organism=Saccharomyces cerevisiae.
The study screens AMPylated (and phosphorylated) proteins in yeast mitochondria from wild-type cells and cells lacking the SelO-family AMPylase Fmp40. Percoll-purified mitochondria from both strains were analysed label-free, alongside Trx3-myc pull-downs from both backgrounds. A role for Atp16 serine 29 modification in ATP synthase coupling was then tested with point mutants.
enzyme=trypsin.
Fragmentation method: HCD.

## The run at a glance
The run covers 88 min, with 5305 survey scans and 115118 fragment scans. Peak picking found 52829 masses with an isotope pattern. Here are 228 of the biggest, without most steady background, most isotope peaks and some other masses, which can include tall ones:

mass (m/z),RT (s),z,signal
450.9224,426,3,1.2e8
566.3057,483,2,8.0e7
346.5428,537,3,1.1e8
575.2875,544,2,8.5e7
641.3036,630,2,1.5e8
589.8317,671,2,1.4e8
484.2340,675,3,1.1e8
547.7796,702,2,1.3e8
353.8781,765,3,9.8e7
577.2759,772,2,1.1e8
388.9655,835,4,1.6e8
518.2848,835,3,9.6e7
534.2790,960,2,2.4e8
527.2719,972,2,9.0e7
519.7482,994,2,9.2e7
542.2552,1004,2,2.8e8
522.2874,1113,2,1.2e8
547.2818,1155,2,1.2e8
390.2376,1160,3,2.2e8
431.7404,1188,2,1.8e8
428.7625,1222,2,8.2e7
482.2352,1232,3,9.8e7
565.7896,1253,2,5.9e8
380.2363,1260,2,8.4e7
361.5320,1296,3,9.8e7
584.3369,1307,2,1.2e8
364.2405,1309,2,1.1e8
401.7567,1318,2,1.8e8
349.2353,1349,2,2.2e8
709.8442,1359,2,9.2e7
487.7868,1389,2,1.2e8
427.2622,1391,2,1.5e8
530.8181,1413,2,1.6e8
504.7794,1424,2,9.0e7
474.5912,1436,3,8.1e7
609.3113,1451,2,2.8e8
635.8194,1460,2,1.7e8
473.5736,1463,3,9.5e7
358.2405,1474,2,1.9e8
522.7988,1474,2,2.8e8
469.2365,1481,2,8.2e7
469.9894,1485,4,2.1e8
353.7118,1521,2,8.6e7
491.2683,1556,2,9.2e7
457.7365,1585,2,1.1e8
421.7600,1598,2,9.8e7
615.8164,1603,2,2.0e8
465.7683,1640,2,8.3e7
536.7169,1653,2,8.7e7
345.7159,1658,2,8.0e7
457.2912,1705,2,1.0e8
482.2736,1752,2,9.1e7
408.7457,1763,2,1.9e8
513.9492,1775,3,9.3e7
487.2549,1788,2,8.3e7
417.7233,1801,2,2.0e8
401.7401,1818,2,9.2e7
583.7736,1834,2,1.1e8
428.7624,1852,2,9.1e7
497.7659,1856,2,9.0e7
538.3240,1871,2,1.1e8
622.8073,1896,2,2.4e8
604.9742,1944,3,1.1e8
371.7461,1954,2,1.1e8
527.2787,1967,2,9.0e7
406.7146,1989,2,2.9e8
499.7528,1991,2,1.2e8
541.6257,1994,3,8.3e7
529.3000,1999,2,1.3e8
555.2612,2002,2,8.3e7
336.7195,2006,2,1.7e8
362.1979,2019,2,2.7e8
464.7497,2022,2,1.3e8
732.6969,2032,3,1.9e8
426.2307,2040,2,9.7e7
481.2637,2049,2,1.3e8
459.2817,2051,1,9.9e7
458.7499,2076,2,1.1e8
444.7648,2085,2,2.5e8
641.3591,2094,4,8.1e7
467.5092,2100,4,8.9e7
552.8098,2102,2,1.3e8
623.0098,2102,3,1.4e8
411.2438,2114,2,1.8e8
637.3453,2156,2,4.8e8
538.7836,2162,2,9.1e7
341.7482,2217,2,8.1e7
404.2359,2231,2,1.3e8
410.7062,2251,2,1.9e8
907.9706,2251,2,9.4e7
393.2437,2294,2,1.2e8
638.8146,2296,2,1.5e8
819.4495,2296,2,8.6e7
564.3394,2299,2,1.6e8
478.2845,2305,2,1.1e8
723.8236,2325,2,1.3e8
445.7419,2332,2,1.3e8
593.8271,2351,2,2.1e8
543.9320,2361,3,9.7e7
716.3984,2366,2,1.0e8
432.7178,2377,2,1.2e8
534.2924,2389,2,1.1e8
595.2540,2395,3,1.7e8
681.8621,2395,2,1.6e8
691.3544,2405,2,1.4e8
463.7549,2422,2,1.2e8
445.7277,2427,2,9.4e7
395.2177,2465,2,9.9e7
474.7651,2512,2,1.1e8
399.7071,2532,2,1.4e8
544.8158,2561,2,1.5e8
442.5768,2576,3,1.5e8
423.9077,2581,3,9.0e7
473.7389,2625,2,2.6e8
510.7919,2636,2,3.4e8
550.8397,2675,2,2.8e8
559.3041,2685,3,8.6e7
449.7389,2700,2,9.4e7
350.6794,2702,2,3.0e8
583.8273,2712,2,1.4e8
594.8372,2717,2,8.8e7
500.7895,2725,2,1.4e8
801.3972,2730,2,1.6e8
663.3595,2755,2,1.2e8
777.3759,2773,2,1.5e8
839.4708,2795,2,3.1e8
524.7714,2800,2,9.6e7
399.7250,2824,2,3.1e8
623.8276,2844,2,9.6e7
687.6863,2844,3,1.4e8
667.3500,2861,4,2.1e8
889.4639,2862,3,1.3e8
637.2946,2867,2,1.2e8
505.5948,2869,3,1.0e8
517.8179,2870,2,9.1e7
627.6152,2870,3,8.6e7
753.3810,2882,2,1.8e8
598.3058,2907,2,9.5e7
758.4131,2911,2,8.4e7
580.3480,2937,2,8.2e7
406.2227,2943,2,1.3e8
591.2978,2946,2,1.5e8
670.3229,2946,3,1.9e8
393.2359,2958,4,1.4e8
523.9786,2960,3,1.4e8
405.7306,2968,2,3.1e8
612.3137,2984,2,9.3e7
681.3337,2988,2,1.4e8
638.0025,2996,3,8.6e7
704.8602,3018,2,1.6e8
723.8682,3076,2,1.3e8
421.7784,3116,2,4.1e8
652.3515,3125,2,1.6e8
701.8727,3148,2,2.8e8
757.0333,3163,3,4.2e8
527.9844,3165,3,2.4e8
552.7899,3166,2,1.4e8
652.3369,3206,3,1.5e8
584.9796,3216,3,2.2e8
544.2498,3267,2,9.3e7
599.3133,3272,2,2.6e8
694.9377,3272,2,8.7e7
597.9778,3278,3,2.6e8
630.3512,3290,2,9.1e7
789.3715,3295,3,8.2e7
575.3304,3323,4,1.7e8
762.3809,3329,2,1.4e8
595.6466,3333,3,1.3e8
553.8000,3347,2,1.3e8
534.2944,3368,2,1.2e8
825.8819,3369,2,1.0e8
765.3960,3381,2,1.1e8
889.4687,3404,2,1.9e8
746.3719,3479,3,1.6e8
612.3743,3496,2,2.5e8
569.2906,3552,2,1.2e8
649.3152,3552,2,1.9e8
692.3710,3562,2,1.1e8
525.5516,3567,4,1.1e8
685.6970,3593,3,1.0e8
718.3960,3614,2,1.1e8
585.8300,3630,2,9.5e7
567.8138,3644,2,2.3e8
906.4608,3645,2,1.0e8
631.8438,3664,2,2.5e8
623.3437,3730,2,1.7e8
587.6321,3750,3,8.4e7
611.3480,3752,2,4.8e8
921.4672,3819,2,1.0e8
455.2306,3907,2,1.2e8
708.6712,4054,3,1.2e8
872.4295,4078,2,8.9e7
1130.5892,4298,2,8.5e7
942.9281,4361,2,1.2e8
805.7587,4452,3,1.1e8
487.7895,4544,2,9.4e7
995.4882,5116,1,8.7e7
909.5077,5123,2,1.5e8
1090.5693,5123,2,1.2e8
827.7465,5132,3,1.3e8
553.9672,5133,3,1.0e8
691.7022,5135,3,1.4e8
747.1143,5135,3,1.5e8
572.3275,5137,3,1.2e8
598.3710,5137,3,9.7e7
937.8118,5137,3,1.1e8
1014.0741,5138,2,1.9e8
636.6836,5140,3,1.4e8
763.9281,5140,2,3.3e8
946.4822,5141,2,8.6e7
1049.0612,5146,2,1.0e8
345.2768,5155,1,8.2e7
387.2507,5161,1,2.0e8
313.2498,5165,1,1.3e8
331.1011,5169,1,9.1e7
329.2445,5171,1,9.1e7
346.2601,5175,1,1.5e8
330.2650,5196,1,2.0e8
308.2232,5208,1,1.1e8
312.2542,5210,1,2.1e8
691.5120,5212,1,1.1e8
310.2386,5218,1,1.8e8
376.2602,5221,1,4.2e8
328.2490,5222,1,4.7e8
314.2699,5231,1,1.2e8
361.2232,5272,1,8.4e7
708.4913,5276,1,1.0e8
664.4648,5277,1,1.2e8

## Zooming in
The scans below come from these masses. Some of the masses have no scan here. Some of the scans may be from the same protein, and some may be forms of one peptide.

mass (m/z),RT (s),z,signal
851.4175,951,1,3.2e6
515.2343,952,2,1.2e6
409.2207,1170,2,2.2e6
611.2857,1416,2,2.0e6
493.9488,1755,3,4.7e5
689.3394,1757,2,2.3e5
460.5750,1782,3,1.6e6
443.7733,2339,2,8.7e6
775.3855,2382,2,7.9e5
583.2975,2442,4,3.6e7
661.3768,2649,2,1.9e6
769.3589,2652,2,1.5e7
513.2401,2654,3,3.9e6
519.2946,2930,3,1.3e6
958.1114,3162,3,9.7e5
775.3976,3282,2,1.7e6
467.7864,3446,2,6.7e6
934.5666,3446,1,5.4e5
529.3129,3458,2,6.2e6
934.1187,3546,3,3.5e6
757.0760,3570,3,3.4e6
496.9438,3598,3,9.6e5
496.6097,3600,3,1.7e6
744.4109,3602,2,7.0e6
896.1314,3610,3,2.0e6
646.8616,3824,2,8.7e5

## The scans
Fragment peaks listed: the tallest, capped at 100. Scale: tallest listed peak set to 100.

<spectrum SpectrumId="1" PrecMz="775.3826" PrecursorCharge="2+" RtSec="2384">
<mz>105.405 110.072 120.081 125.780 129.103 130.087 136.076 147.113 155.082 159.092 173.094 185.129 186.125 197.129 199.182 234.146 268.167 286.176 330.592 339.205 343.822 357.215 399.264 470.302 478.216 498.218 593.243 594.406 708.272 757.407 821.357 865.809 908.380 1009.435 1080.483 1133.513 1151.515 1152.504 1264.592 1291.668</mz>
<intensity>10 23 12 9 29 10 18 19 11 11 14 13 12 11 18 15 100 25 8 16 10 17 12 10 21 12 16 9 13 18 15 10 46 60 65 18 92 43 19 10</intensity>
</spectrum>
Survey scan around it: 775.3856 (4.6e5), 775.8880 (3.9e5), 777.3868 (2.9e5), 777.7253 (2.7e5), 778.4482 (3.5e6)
Call: ATLIAATSLDDDESK
Chance of being right: 0.99
From: Dynamin-like GTPase MGM1, mitochondrial (MGM1, P32266)
Peak labels: {"129.10": "y1-H2O", "130.09": "y1-NH3", "147.11": "y1", "155.08": "b2-H2O", "173.09": "b2", "185.13": "int IA", "234.15": "y2", "268.17": "b3-H2O", "286.18": "b3", "357.22": "int IAAT", "399.26": "b4", "470.30": "b5", "478.22": "y4", "593.24": "y5", "708.27": "y6", "821.36": "y7", "908.38": "y8", "1009.44": "y9", "1080.48": "y10", "1133.51": "y11-H2O", "1151.52": "y11", "1264.59": "y12"}

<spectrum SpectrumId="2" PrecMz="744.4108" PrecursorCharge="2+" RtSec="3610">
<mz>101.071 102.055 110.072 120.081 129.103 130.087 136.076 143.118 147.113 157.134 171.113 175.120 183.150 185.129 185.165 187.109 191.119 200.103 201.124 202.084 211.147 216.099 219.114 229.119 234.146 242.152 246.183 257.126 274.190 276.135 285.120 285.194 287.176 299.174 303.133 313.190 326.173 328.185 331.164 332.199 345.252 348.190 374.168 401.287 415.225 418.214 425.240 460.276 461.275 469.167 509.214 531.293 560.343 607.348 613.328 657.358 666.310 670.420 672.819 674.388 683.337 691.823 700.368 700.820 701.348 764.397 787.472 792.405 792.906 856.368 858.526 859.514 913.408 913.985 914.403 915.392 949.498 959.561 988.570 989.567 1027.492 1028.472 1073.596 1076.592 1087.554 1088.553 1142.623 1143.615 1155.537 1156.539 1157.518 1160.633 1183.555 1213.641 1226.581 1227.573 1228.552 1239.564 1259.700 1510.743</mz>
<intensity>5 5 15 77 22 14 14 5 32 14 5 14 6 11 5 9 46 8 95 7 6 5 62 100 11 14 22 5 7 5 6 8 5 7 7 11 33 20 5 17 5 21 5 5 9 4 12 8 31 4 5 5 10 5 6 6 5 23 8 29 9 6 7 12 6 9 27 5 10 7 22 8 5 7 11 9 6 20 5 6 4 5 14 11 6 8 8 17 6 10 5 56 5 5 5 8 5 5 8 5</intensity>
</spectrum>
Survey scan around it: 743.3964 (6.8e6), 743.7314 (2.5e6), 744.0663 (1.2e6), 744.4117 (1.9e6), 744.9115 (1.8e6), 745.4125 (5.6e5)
Call: DLVSNTAINVLNSK
Chance of being right: 0.99
From: Dynamin-like GTPase MGM1, mitochondrial (MGM1, P32266)
Peak labels: {"129.10": "y1-H2O", "130.09": "y1-NH3", "147.11": "y1", "157.13": "int AI-CO", "185.13": "int AI", "187.11": "int VS", "201.12": "a2", "202.08": "int SN", "216.10": "int NT", "229.12": "b2", "234.15": "y2", "285.12": "int SNT-H2O", "299.17": "int AIN", "303.13": "int SNT", "328.19": "b3", "331.16": "y3-NH3", "348.19": "y3", "374.17": "int SNTA", "415.23": "b4", "461.28": "y4", "560.34": "y5", "657.36": "y6-NH3", "674.39": "y6", "683.34": "b7-H2O", "701.35": "b7", "787.47": "y7", "959.56": "y9", "1073.60": "y10", "1142.62": "y11-H2O", "1143.62": "y11-NH3", "1160.63": "y11", "1259.70": "y12"}

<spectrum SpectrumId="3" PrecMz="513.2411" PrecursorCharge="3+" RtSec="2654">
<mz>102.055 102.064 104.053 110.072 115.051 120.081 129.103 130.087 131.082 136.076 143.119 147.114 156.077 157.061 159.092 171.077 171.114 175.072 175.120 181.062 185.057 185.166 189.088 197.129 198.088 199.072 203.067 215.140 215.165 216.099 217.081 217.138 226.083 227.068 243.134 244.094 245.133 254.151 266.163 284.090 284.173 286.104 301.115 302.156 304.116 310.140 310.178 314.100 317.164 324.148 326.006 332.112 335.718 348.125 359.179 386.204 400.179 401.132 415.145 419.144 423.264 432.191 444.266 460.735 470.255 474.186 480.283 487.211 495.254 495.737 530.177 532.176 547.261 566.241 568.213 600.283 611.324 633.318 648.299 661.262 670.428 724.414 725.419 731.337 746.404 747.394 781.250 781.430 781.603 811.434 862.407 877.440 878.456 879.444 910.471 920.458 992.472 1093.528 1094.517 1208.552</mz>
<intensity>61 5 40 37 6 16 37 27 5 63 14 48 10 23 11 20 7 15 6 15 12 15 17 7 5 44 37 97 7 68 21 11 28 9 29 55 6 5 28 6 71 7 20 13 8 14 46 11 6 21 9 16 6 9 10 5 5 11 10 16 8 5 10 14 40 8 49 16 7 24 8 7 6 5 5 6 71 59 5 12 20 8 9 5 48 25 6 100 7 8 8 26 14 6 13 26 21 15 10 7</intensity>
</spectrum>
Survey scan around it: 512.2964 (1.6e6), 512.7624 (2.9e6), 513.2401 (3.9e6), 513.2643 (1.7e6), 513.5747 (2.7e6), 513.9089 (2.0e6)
Call: LESDTDMLYWHK
Chance of being right: 0.99
From: Dynamin-like GTPase MGM1, mitochondrial (MGM1, P32266)
Peak labels: {"102.06": "Imm-E", "104.05": "Imm-M", "110.07": "Imm-H", "129.10": "y1-H2O", "130.09": "y1-NH3", "136.08": "Imm-Y", "147.11": "y1", "159.09": "Imm-W", "215.14": "a2", "243.13": "b2", "266.16": "y2-H2O", "284.17": "y2", "286.10": "int SDT-H2O", "304.12": "int SDT", "314.10": "int ESD-H2O", "317.16": "y4^2", "332.11": "int ESD", "348.13": "int TDM", "419.14": "int SDTD", "470.26": "y3", "487.21": "int YWH", "547.26": "y8^2", "633.32": "y4", "648.30": "y10^2", "661.26": "b6", "746.40": "y5", "877.44": "y6", "992.47": "y7", "1093.53": "y8", "1208.55": "y9"}
Apparently also in the isolation window: NEGIMGLYK, 2+, precursor 512.76. Ions: b2 244.09, b3 301.12, y2 310.18, y3 423.26, y4 480.28, y5 611.32, y6 724.41, y7 781.43, y8 910.47

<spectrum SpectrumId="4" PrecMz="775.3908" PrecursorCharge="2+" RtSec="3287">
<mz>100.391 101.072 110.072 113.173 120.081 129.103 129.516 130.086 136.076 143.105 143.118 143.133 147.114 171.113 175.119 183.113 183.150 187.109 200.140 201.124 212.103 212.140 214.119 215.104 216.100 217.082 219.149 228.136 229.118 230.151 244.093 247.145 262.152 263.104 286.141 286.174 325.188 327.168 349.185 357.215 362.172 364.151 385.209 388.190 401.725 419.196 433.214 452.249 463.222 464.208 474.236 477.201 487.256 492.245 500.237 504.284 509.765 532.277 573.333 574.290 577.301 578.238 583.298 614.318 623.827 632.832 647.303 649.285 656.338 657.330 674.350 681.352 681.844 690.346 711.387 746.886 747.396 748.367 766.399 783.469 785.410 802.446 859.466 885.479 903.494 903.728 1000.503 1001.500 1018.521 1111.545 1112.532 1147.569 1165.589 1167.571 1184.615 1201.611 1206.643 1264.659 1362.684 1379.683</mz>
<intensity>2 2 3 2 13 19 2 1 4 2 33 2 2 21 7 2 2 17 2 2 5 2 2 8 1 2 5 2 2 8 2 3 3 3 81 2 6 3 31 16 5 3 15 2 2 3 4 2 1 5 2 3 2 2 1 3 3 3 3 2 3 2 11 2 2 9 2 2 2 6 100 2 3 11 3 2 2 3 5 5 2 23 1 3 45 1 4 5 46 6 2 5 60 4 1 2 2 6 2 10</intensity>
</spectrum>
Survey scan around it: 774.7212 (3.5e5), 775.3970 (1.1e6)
Call: no confident match

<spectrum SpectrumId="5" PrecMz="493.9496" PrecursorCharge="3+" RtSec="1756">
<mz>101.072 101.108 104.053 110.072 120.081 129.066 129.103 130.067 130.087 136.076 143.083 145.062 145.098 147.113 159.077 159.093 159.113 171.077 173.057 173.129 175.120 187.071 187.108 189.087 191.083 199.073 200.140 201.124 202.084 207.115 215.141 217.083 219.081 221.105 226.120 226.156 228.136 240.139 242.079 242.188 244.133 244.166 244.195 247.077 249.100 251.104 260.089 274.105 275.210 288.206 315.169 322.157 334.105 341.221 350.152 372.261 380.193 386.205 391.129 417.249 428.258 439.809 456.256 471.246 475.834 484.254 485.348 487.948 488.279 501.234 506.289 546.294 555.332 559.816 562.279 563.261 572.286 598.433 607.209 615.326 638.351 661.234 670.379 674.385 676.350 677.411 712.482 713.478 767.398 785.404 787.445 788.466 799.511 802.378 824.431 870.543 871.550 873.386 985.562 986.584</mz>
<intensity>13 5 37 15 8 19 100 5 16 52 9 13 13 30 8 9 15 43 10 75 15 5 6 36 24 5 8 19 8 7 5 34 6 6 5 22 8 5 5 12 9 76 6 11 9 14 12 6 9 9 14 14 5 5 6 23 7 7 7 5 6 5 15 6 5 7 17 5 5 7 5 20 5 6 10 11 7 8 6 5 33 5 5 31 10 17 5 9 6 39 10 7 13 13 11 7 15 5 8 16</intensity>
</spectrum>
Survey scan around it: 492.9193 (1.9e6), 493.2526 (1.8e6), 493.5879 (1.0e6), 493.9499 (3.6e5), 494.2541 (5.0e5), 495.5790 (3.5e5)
Call: QHSINLIKEELR
Chance of being right: 0.90
From: Dynamin-like GTPase MGM1, mitochondrial (MGM1, P32266)
Peak labels: {"101.07": "a1", "101.11": "Imm-K", "110.07": "Imm-H", "175.12": "y1", "249.10": "b2-NH3", "288.21": "y2", "417.25": "y3", "487.95": "precursor-H2O^3", "488.28": "precursor-NH3^3", "546.29": "y4", "562.28": "b5-H2O", "563.26": "b5-NH3", "674.39": "y5", "676.35": "b6-NH3"}

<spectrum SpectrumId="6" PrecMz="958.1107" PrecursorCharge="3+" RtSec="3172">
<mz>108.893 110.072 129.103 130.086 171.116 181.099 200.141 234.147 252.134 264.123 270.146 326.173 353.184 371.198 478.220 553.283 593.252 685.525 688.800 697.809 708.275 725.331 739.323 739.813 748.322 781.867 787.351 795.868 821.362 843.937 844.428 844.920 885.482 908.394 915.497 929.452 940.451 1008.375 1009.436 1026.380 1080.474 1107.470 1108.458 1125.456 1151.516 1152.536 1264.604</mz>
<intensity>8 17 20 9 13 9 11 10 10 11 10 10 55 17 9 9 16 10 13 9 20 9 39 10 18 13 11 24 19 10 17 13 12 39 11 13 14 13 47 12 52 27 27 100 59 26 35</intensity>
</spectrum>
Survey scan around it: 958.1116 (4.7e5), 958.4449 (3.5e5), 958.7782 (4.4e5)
Compared with scan 1, the neutral mass is about 1322.56 Da heavier. Shared peaks include that scan's y5, y6, y7, y8, y9, y10, y11 and y12.
Call: SQDGGHGNDGTVPTATLIAATSLDDDESK
Chance of being right: 0.99
From: Dynamin-like GTPase MGM1, mitochondrial (MGM1, P32266)
Peak labels: {"110.07": "Imm-H", "129.10": "y1-H2O", "130.09": "y1-NH3", "234.15": "y2", "270.15": "int PTA", "371.20": "int PTAT", "478.22": "y4", "593.25": "y5", "688.80": "b15-H2O^2", "697.81": "b15^2", "708.28": "y6", "739.32": "b16-H2O^2", "739.81": "b16-NH3^2", "748.32": "b16^2", "795.87": "b17-H2O^2", "821.36": "y7", "908.39": "y8", "1008.38": "b11-H2O", "1009.44": "y9", "1026.38": "b11", "1080.47": "y10", "1107.47": "b12-H2O", "1108.46": "b12-NH3", "1125.46": "b12", "1151.52": "y11", "1264.60": "y12"}

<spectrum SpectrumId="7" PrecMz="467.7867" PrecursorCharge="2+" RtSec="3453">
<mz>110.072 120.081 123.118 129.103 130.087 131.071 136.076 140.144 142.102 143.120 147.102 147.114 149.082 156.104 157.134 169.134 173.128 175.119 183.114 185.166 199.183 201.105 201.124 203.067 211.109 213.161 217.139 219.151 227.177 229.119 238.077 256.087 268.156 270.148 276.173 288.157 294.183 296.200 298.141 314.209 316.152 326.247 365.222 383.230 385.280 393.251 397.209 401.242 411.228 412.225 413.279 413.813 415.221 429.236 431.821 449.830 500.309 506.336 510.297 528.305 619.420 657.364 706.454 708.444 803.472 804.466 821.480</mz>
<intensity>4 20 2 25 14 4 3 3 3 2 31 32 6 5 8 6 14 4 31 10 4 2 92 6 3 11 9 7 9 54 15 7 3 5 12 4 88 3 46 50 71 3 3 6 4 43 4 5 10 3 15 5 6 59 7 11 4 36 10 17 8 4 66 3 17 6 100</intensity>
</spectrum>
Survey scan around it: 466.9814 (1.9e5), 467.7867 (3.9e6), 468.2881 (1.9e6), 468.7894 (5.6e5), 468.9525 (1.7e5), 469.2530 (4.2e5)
Call: IDSILVFK
Chance of being right: 0.99
From: Dynamin-like GTPase MGM1, mitochondrial (MGM1, P32266)
Peak labels: {"120.08": "Imm-F", "129.10": "y1-H2O", "130.09": "y1-NH3", "147.11": "y1", "185.17": "int LV-CO", "199.18": "int IL-CO", "201.12": "a2", "203.07": "int DS", "211.11": "b2-H2O", "213.16": "int LV", "227.18": "int IL", "229.12": "b2", "276.17": "y2-H2O", "288.16": "a3", "294.18": "y2", "296.20": "int SIL-H2O", "298.14": "b3-H2O", "314.21": "int SIL", "316.15": "b3", "326.25": "int ILV", "393.25": "y3", "401.24": "a4", "411.23": "b4-H2O", "413.28": "int SILV", "429.24": "b4", "506.34": "y4", "619.42": "y5", "706.45": "y6", "803.47": "y7-H2O", "821.48": "y7"}

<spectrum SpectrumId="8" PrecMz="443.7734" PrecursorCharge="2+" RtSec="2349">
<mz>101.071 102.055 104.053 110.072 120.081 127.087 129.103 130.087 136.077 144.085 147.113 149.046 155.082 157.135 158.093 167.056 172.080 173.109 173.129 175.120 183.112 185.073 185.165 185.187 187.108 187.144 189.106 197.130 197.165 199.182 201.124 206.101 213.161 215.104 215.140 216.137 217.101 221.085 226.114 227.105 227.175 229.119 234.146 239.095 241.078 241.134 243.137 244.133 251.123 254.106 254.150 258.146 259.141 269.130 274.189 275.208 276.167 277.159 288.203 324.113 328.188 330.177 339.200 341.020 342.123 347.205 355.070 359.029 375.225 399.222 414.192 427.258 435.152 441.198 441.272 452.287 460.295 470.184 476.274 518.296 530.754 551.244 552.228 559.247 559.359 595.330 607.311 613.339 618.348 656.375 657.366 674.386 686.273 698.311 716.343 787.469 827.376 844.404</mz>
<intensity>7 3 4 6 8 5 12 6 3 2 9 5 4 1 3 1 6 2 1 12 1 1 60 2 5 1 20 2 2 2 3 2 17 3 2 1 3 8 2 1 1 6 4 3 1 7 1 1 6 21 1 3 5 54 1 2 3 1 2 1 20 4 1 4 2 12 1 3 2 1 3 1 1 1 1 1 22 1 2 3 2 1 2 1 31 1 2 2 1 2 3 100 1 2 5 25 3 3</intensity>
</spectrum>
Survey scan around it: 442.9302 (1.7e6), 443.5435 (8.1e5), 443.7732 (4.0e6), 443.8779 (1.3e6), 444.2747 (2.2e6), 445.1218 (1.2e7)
Call: VLDVLATR
Chance of being right: 0.99
From: Dynamin-like GTPase MGM1, mitochondrial (MGM1, P32266)
Peak labels: {"158.09": "y1-NH3", "175.12": "y1", "185.17": "a2", "187.11": "int DV-CO", "201.12": "int LD-CO", "213.16": "b2", "215.10": "int DV", "229.12": "int LD", "259.14": "y2-NH3", "276.17": "y2", "328.19": "b3", "330.18": "y3-NH3", "347.21": "y3", "427.26": "b4", "441.27": "int LDVL", "460.30": "y4", "559.36": "y5", "656.38": "y6-H2O", "657.37": "y6-NH3", "674.39": "y6", "787.47": "y7"}

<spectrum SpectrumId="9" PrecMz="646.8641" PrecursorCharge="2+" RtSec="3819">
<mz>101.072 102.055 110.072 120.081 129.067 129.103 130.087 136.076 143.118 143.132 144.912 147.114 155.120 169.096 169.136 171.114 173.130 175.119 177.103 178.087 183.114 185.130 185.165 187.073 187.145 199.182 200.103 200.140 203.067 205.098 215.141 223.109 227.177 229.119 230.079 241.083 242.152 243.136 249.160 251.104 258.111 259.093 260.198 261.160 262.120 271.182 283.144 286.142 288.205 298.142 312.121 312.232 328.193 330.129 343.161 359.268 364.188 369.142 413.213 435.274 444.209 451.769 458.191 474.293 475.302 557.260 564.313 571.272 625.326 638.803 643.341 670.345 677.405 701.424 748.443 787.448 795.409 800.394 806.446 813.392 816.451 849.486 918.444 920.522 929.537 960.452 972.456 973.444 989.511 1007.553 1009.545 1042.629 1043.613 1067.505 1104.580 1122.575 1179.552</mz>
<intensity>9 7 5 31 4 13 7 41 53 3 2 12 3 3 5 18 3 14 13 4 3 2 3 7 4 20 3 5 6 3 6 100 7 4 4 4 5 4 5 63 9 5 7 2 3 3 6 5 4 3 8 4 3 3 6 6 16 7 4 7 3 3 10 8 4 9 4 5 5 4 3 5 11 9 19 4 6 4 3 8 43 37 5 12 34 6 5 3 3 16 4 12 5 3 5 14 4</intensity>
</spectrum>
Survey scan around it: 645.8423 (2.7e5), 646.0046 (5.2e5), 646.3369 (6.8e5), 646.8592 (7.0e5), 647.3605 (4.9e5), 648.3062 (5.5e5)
Call: SYLLN[Deamidated]NIDVLK
Chance of being right: 0.98
From: Dynamin-like GTPase MGM1, mitochondrial (MGM1, P32266)
Peak labels: {"129.10": "y1-H2O", "130.09": "y1-NH3", "136.08": "Imm-Y", "147.11": "y1", "223.11": "a2", "251.10": "b2", "260.20": "y2", "343.16": "int LN[Deamidated]N", "359.27": "y3", "364.19": "b3", "458.19": "int N[Deamidated]NID", "474.29": "y4", "701.42": "y6", "816.45": "y7", "929.54": "y8", "1042.63": "y9"}

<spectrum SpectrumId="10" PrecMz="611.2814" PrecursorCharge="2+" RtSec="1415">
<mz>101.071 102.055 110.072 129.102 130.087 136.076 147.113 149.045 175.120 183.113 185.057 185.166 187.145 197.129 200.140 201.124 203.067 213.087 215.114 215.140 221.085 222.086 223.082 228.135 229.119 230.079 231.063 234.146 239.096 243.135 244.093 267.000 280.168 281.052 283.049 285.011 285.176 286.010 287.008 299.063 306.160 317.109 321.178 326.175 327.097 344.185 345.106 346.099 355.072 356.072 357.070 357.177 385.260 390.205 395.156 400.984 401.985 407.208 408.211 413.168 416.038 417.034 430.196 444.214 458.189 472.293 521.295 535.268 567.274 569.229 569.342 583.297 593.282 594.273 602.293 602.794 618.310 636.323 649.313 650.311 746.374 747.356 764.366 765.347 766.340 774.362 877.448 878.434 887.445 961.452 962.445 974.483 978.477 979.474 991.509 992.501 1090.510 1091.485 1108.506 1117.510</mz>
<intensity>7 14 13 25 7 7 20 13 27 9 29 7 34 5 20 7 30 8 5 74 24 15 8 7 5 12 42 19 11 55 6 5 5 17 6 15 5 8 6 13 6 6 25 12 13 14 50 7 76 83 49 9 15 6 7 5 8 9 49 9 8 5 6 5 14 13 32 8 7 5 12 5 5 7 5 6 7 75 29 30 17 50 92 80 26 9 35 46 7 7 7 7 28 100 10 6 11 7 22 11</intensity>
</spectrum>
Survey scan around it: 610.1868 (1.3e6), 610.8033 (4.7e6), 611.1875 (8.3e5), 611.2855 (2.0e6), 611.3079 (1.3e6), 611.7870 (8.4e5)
Call: DDNLQDLSSSK
Chance of being right: 0.90
From: Dynamin-like GTPase MGM1, mitochondrial (MGM1, P32266)
Peak labels: {"101.07": "Imm-Q", "129.10": "y1-H2O", "130.09": "y1-NH3", "147.11": "y1", "203.07": "a2", "231.06": "b2", "234.15": "y2", "317.11": "a3", "321.18": "y3", "327.10": "b3-H2O", "345.11": "b3", "357.18": "int LQD", "408.21": "y4", "430.20": "a4", "458.19": "b4", "521.30": "y5", "618.31": "y6-H2O", "636.32": "y6", "746.37": "y7-H2O", "747.36": "y7-NH3", "974.48": "y9-NH3", "991.51": "y9"}

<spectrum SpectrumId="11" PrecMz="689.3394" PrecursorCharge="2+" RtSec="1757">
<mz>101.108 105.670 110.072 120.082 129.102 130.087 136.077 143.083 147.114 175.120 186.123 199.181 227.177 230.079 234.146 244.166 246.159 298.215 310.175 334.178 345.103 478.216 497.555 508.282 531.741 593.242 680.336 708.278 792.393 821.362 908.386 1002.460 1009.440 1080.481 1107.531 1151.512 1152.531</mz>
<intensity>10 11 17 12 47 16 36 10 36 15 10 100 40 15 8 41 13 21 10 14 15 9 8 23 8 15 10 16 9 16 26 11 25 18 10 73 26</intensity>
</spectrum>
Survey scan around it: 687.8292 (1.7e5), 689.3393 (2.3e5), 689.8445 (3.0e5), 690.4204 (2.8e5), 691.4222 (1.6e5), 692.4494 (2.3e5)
Against scan 1, the neutral mass is about 172.09 Da lighter. The peaks in common include that scan's y4, y5, y6, y7, y8, y9, y10 and y11. Shifted by that mass: that scan's b4 to 227.18 (b2 here), b5 to 298.22 (b3 here).
Call: LIAATSLDDDESK
Chance of being right: 0.90
From: Dynamin-like GTPase MGM1, mitochondrial (MGM1, P32266)
Peak labels: {"101.11": "Imm-K", "129.10": "y1-H2O", "130.09": "y1-NH3", "143.08": "int AA", "147.11": "y1", "199.18": "a2", "227.18": "b2", "234.15": "y2", "298.22": "b3", "478.22": "y4", "531.74": "y10-H2O^2", "593.24": "y5", "680.34": "precursor-H2O^2", "708.28": "y6", "821.36": "y7", "908.39": "y8", "1009.44": "y9", "1080.48": "y10", "1151.51": "y11"}

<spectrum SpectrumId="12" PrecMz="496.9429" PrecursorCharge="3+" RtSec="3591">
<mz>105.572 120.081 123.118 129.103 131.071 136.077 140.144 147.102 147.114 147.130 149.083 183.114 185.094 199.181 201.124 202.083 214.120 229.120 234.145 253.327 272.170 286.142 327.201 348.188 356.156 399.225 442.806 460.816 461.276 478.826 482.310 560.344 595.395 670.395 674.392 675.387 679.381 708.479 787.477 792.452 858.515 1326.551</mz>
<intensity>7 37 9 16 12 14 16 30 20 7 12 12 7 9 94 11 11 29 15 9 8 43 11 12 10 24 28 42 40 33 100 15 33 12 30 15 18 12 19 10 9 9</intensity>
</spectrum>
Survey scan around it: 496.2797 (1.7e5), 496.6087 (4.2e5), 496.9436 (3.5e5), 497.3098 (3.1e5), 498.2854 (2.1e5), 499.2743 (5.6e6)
Call: DLVSNTAINVLNSK with an M+1 precursor
Chance of being right: 0.99
From: Dynamin-like GTPase MGM1, mitochondrial (MGM1, P32266)
Peak labels: {"129.10": "y1-H2O", "147.11": "y1", "201.12": "a2", "229.12": "b2", "234.15": "y2", "348.19": "y3", "461.28": "y4", "560.34": "y5", "674.39": "y6", "787.48": "y7", "858.52": "y8"}

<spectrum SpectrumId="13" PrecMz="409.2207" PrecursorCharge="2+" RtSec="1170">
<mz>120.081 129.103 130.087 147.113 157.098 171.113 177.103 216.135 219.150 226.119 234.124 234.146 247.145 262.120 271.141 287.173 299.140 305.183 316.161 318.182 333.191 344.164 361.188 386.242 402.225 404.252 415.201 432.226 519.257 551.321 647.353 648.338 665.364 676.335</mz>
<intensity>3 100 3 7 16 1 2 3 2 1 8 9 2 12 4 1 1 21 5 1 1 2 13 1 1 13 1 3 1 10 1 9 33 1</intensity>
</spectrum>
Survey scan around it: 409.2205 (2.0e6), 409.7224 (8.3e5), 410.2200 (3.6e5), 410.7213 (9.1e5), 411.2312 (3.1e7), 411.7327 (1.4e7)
Call: none found

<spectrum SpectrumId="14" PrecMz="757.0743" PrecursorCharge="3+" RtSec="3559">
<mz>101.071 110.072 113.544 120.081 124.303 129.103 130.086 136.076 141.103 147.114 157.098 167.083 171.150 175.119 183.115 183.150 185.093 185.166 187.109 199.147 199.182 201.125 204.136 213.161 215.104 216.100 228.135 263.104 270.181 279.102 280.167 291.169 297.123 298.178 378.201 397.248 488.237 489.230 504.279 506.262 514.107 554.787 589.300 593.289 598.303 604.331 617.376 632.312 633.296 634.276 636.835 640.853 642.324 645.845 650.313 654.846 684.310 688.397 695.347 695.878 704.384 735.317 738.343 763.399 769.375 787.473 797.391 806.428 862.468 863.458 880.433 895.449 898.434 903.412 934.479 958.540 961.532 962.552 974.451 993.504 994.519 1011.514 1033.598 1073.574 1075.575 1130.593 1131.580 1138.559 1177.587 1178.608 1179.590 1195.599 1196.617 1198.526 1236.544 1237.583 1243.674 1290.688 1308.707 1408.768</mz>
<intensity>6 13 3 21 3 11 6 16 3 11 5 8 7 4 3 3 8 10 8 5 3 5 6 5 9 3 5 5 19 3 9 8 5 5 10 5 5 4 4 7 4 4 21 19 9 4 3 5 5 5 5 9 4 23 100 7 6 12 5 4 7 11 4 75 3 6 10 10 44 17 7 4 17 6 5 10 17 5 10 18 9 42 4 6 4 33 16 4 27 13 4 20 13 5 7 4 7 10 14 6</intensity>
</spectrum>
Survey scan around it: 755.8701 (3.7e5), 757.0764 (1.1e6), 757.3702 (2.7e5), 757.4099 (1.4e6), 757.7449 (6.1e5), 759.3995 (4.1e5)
Call: VDSSSAHLTLPSIVVIGSQSSGK
Chance of being right: 0.99
From: Dynamin-like GTPase MGM1, mitochondrial (MGM1, P32266)
Peak labels: {"101.07": "Imm-Q", "110.07": "Imm-H", "129.10": "y1-H2O", "130.09": "y1-NH3", "147.11": "y1", "157.10": "int PS-CO", "167.08": "int PS-H2O", "171.15": "int VV-CO", "183.12": "int SI-H2O", "185.09": "int PS", "185.17": "int IV-CO", "187.11": "a2", "199.15": "int VV", "201.13": "int SI", "204.14": "y2", "213.16": "int IV", "215.10": "b2", "216.10": "int SQ", "270.18": "int VIG", "280.17": "int LPS-H2O", "291.17": "y3", "298.18": "int LPS", "378.20": "y4", "397.25": "int PSIV", "489.23": "y5-NH3", "506.26": "y5", "554.79": "b11^2", "589.30": "b12-H2O^2", "593.29": "y6", "598.30": "b12^2", "632.31": "y7-H2O", "633.30": "y7-NH3", "645.85": "b13-H2O^2", "650.31": "y7", "654.85": "b13^2", "684.31": "b7", "704.38": "b14^2", "763.40": "y8", "797.39": "b8", "862.47": "y9", "880.43": "b9-H2O", "898.43": "b9", "961.53": "y10", "993.50": "b10-H2O", "1011.51": "b10", "1177.59": "b12-H2O", "1195.60": "b12", "1290.69": "b13-H2O", "1308.71": "b13"}

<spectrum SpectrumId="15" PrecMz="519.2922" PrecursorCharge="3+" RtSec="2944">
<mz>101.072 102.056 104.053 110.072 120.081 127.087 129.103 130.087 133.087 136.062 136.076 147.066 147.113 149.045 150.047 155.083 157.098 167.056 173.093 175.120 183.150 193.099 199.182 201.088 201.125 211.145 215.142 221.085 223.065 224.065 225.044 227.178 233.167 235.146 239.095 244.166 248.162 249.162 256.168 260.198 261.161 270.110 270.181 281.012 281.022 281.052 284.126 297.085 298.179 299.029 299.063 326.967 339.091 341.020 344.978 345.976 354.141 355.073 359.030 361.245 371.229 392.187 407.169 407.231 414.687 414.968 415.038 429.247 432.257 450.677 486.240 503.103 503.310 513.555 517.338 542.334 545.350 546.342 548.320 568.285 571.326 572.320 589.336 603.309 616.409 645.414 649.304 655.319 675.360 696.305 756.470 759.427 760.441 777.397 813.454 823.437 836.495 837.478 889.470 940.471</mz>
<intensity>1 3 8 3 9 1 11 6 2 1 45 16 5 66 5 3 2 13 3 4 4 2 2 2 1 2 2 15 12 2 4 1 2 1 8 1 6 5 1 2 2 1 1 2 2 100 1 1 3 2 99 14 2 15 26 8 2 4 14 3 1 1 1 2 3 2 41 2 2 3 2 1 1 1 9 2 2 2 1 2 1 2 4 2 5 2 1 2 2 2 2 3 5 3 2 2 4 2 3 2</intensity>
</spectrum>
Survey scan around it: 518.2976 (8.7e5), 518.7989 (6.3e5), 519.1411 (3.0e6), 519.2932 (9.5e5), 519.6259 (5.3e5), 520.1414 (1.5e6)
Call: KYPLSMGYVGVITK
Chance of being right: 0.90
From: Dynamin-like GTPase MGM1, mitochondrial (MGM1, P32266)
Peak labels: {"104.05": "Imm-M", "129.10": "y1-H2O", "130.09": "y1-NH3", "136.08": "Imm-Y", "147.11": "y1", "248.16": "y2", "361.25": "y3", "517.34": "y5", "571.33": "b5-H2O", "572.32": "b5-NH3", "589.34": "b5", "616.41": "y6", "777.40": "b7", "836.50": "y8", "940.47": "b8"}

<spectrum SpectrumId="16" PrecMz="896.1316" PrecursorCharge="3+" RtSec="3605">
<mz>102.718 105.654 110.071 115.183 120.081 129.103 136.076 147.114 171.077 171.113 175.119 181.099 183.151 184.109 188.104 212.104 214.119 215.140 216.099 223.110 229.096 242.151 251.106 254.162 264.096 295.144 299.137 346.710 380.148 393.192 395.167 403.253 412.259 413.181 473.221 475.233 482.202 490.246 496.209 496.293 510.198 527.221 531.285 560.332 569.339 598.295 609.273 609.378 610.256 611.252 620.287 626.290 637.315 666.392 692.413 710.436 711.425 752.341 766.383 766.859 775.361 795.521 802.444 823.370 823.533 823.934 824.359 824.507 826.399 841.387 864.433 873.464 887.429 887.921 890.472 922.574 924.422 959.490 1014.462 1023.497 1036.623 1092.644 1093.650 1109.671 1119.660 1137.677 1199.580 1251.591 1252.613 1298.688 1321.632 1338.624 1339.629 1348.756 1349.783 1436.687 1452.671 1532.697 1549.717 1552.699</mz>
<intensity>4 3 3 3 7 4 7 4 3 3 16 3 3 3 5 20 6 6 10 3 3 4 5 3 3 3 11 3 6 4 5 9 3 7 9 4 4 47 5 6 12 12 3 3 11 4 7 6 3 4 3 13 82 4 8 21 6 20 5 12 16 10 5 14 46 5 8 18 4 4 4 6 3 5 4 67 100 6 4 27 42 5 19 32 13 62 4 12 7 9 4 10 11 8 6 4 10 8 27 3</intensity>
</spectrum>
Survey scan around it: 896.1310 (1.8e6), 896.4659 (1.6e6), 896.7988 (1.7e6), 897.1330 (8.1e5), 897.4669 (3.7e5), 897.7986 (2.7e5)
Call: RPIELTLVNTPNSNNVTADFPSMR
Chance of being right: 0.99
From: Dynamin-like GTPase MGM1, mitochondrial (MGM1, P32266)
Peak labels: {"120.08": "Imm-F", "175.12": "y1", "184.11": "int PN-CO", "188.10": "int NT-CO", "212.10": "int PN", "214.12": "int VN", "215.14": "int LT", "216.10": "int NT", "229.10": "int NN", "254.16": "b2", "299.14": "int PNS", "346.71": "b6-H2O^2", "393.19": "y3", "403.25": "b7-H2O^2", "412.26": "b7^2", "413.18": "int PNSN", "473.22": "y4-NH3", "490.25": "y4", "496.29": "b4", "527.22": "int PNSNN", "560.33": "b10-H2O^2", "569.34": "b10^2", "609.38": "b5", "620.29": "y5-NH3", "626.29": "y11^2", "637.32": "y5", "692.41": "b6-H2O", "752.34": "y6", "775.36": "y14^2", "823.37": "y7", "823.93": "b15-NH3^2", "873.46": "b16-NH3^2", "922.57": "b8", "924.42": "y8", "959.49": "b18-NH3^2", "1023.50": "y9", "1036.62": "b9", "1109.67": "a10", "1119.66": "b10-H2O", "1137.68": "b10", "1251.59": "y11", "1338.62": "y12", "1339.63": "y12 iso1", "1348.76": "b12", "1452.67": "y13", "1532.70": "y14-NH3", "1549.72": "y14"}

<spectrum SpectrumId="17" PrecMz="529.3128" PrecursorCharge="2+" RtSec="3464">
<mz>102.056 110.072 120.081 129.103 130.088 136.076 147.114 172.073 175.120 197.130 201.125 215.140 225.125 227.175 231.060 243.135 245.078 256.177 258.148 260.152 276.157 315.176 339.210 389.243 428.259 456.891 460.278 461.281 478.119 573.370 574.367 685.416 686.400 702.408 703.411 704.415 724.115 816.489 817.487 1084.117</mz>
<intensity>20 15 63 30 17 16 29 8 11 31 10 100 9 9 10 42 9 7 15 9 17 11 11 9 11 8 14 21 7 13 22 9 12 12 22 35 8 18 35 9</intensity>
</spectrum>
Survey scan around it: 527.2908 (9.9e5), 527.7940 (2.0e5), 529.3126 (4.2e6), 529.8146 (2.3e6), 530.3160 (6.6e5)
Call: ELLELALEK
Chance of being right: 0.99
From: Dynamin-like GTPase MGM1, mitochondrial (MGM1, P32266)
Peak labels: {"102.06": "a1", "129.10": "y1-H2O", "130.09": "y1-NH3", "147.11": "y1", "215.14": "a2", "225.13": "b2-H2O", "243.14": "b2", "258.15": "y2-H2O", "276.16": "y2", "389.24": "y3", "460.28": "y4", "573.37": "y5", "702.41": "y6"}

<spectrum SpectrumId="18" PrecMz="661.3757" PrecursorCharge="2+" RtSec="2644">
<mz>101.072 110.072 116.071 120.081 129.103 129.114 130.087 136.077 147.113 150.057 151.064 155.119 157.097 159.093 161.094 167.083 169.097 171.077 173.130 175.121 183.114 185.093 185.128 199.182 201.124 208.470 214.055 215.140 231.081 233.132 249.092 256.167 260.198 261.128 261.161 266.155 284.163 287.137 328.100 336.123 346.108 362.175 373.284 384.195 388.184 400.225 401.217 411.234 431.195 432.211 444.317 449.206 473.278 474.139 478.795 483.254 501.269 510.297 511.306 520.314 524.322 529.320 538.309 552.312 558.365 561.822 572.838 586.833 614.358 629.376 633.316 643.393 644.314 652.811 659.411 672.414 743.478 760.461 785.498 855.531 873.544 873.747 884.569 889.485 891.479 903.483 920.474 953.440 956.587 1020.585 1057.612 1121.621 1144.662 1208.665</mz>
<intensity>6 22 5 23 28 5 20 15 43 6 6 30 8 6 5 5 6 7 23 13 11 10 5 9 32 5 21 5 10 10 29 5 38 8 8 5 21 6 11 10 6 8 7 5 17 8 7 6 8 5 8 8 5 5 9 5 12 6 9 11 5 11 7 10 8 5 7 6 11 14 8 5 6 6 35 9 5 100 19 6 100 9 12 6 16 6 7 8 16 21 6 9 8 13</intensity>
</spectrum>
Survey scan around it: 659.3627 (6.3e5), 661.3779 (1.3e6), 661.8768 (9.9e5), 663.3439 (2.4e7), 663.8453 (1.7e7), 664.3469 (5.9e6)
Call: LSTM[Oxidation]LTTNAILK
Chance of being right: 0.99
From: Dynamin-like GTPase MGM1, mitochondrial (MGM1, P32266)
Peak labels: {"129.10": "y1-H2O", "130.09": "y1-NH3", "147.11": "y1", "173.13": "a2", "183.11": "b2-H2O", "185.13": "int AI", "201.12": "b2", "215.14": "int LT", "231.08": "int TM[Oxidation]-H2O", "233.13": "int M[Oxidation]L-CO", "249.09": "int TM[Oxidation]", "260.20": "y2", "261.13": "int M[Oxidation]L", "284.16": "b3-H2O", "287.14": "int TNA", "336.12": "int STM[Oxidation]", "362.18": "int TM[Oxidation]L", "373.28": "y3", "388.18": "int TTNA", "431.20": "b4-H2O", "444.32": "y4", "449.21": "b4", "552.31": "y10-H2O^2", "558.37": "y5", "629.38": "precursor-CH4SO^2", "659.41": "y6", "760.46": "y7", "855.53": "y8-H2O", "873.54": "y8", "956.59": "y9-CH4SO", "1020.59": "y9", "1121.62": "y10", "1144.66": "y11-CH4SO", "1208.67": "y11"}

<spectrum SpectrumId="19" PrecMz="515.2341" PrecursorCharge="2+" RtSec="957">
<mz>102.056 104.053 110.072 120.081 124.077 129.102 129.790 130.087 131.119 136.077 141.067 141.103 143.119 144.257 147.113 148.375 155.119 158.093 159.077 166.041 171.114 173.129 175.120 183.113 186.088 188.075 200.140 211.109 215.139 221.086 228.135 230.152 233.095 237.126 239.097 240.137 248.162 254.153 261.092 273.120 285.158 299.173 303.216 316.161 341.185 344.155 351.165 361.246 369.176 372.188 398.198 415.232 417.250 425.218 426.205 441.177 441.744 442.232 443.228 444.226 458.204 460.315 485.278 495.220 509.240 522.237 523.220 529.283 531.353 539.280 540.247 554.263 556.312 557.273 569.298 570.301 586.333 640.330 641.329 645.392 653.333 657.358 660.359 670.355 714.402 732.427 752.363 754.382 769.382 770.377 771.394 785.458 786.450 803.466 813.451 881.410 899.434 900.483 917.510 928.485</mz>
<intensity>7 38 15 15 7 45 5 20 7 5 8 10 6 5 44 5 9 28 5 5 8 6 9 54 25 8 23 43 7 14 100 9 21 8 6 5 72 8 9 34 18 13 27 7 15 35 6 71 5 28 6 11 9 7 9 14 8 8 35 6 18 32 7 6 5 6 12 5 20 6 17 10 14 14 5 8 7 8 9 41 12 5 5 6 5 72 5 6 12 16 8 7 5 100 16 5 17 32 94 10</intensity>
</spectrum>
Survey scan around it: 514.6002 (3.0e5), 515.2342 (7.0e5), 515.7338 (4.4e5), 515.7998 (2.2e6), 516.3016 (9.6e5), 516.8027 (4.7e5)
Call: MEEASSFTK
Chance of being right: 0.90
From: Dynamin-like GTPase MGM1, mitochondrial (MGM1, P32266)
Peak labels: {"102.06": "Imm-E", "104.05": "Imm-M", "120.08": "Imm-F", "129.10": "y1-H2O", "130.09": "y1-NH3", "147.11": "y1", "230.15": "y2-H2O", "233.10": "a2", "248.16": "y2", "261.09": "b2", "569.30": "y5", "640.33": "y6", "752.36": "y7-NH3", "769.38": "y7", "881.41": "y8-NH3"}
Apparently also in the isolation window: INASNAVITK, 2+, precursor 515.80. Ions: b2 228.14, b3 299.17, y3 361.25, y4 460.32, y5 531.35, y6 645.39, b7 670.36, y7 732.43, y8 803.47, y9 917.51

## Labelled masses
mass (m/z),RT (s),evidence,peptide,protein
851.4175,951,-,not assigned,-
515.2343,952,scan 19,MEEASSFTK,MGM1
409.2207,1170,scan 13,not assigned,-
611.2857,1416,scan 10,DDNLQDLSSSK,MGM1
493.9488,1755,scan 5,QHSINLIKEELR,MGM1
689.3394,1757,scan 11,LIAATSLDDDESK,MGM1
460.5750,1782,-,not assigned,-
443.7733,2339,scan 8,VLDVLATR,MGM1
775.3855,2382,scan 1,ATLIAATSLDDDESK,MGM1
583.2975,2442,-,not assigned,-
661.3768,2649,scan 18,LSTM[Oxidation]LTTNAILK,MGM1
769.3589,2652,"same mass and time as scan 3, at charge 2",LESDTDMLYWHK,MGM1
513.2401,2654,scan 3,LESDTDMLYWHK,MGM1
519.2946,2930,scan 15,KYPLSMGYVGVITK,MGM1
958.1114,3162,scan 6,SQDGGHGNDGTVPTATLIAATSLDDDESK,MGM1
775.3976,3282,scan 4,not assigned,-
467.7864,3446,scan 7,IDSILVFK,MGM1
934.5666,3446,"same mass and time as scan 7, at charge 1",IDSILVFK,MGM1
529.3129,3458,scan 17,ELLELALEK,MGM1
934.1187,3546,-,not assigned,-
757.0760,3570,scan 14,VDSSSAHLTLPSIVVIGSQSSGK,MGM1
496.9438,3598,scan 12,DLVSNTAINVLNSK with an M+1 precursor,MGM1
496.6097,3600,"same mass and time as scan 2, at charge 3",DLVSNTAINVLNSK,MGM1
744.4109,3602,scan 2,DLVSNTAINVLNSK,MGM1
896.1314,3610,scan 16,RPIELTLVNTPNSNNVTADFPSMR,MGM1
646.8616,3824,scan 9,SYLLN[Deamidated]NIDVLK,MGM1

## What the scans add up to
- Scans 1, 2, 3, 5, 6, 7, 8, 9, 10, 11, 12, 14, 15, 16, 17, 18 and 19: 16 peptides of Dynamin-like GTPase MGM1, mitochondrial (MGM1, P32266). These scans cover residues 92-100, 126-154, 201-223, 246-269, 403-416, 535-545, 572-579, 583-605, 622-633, 652-665, 696-707 and 855-871 of its 881 residues.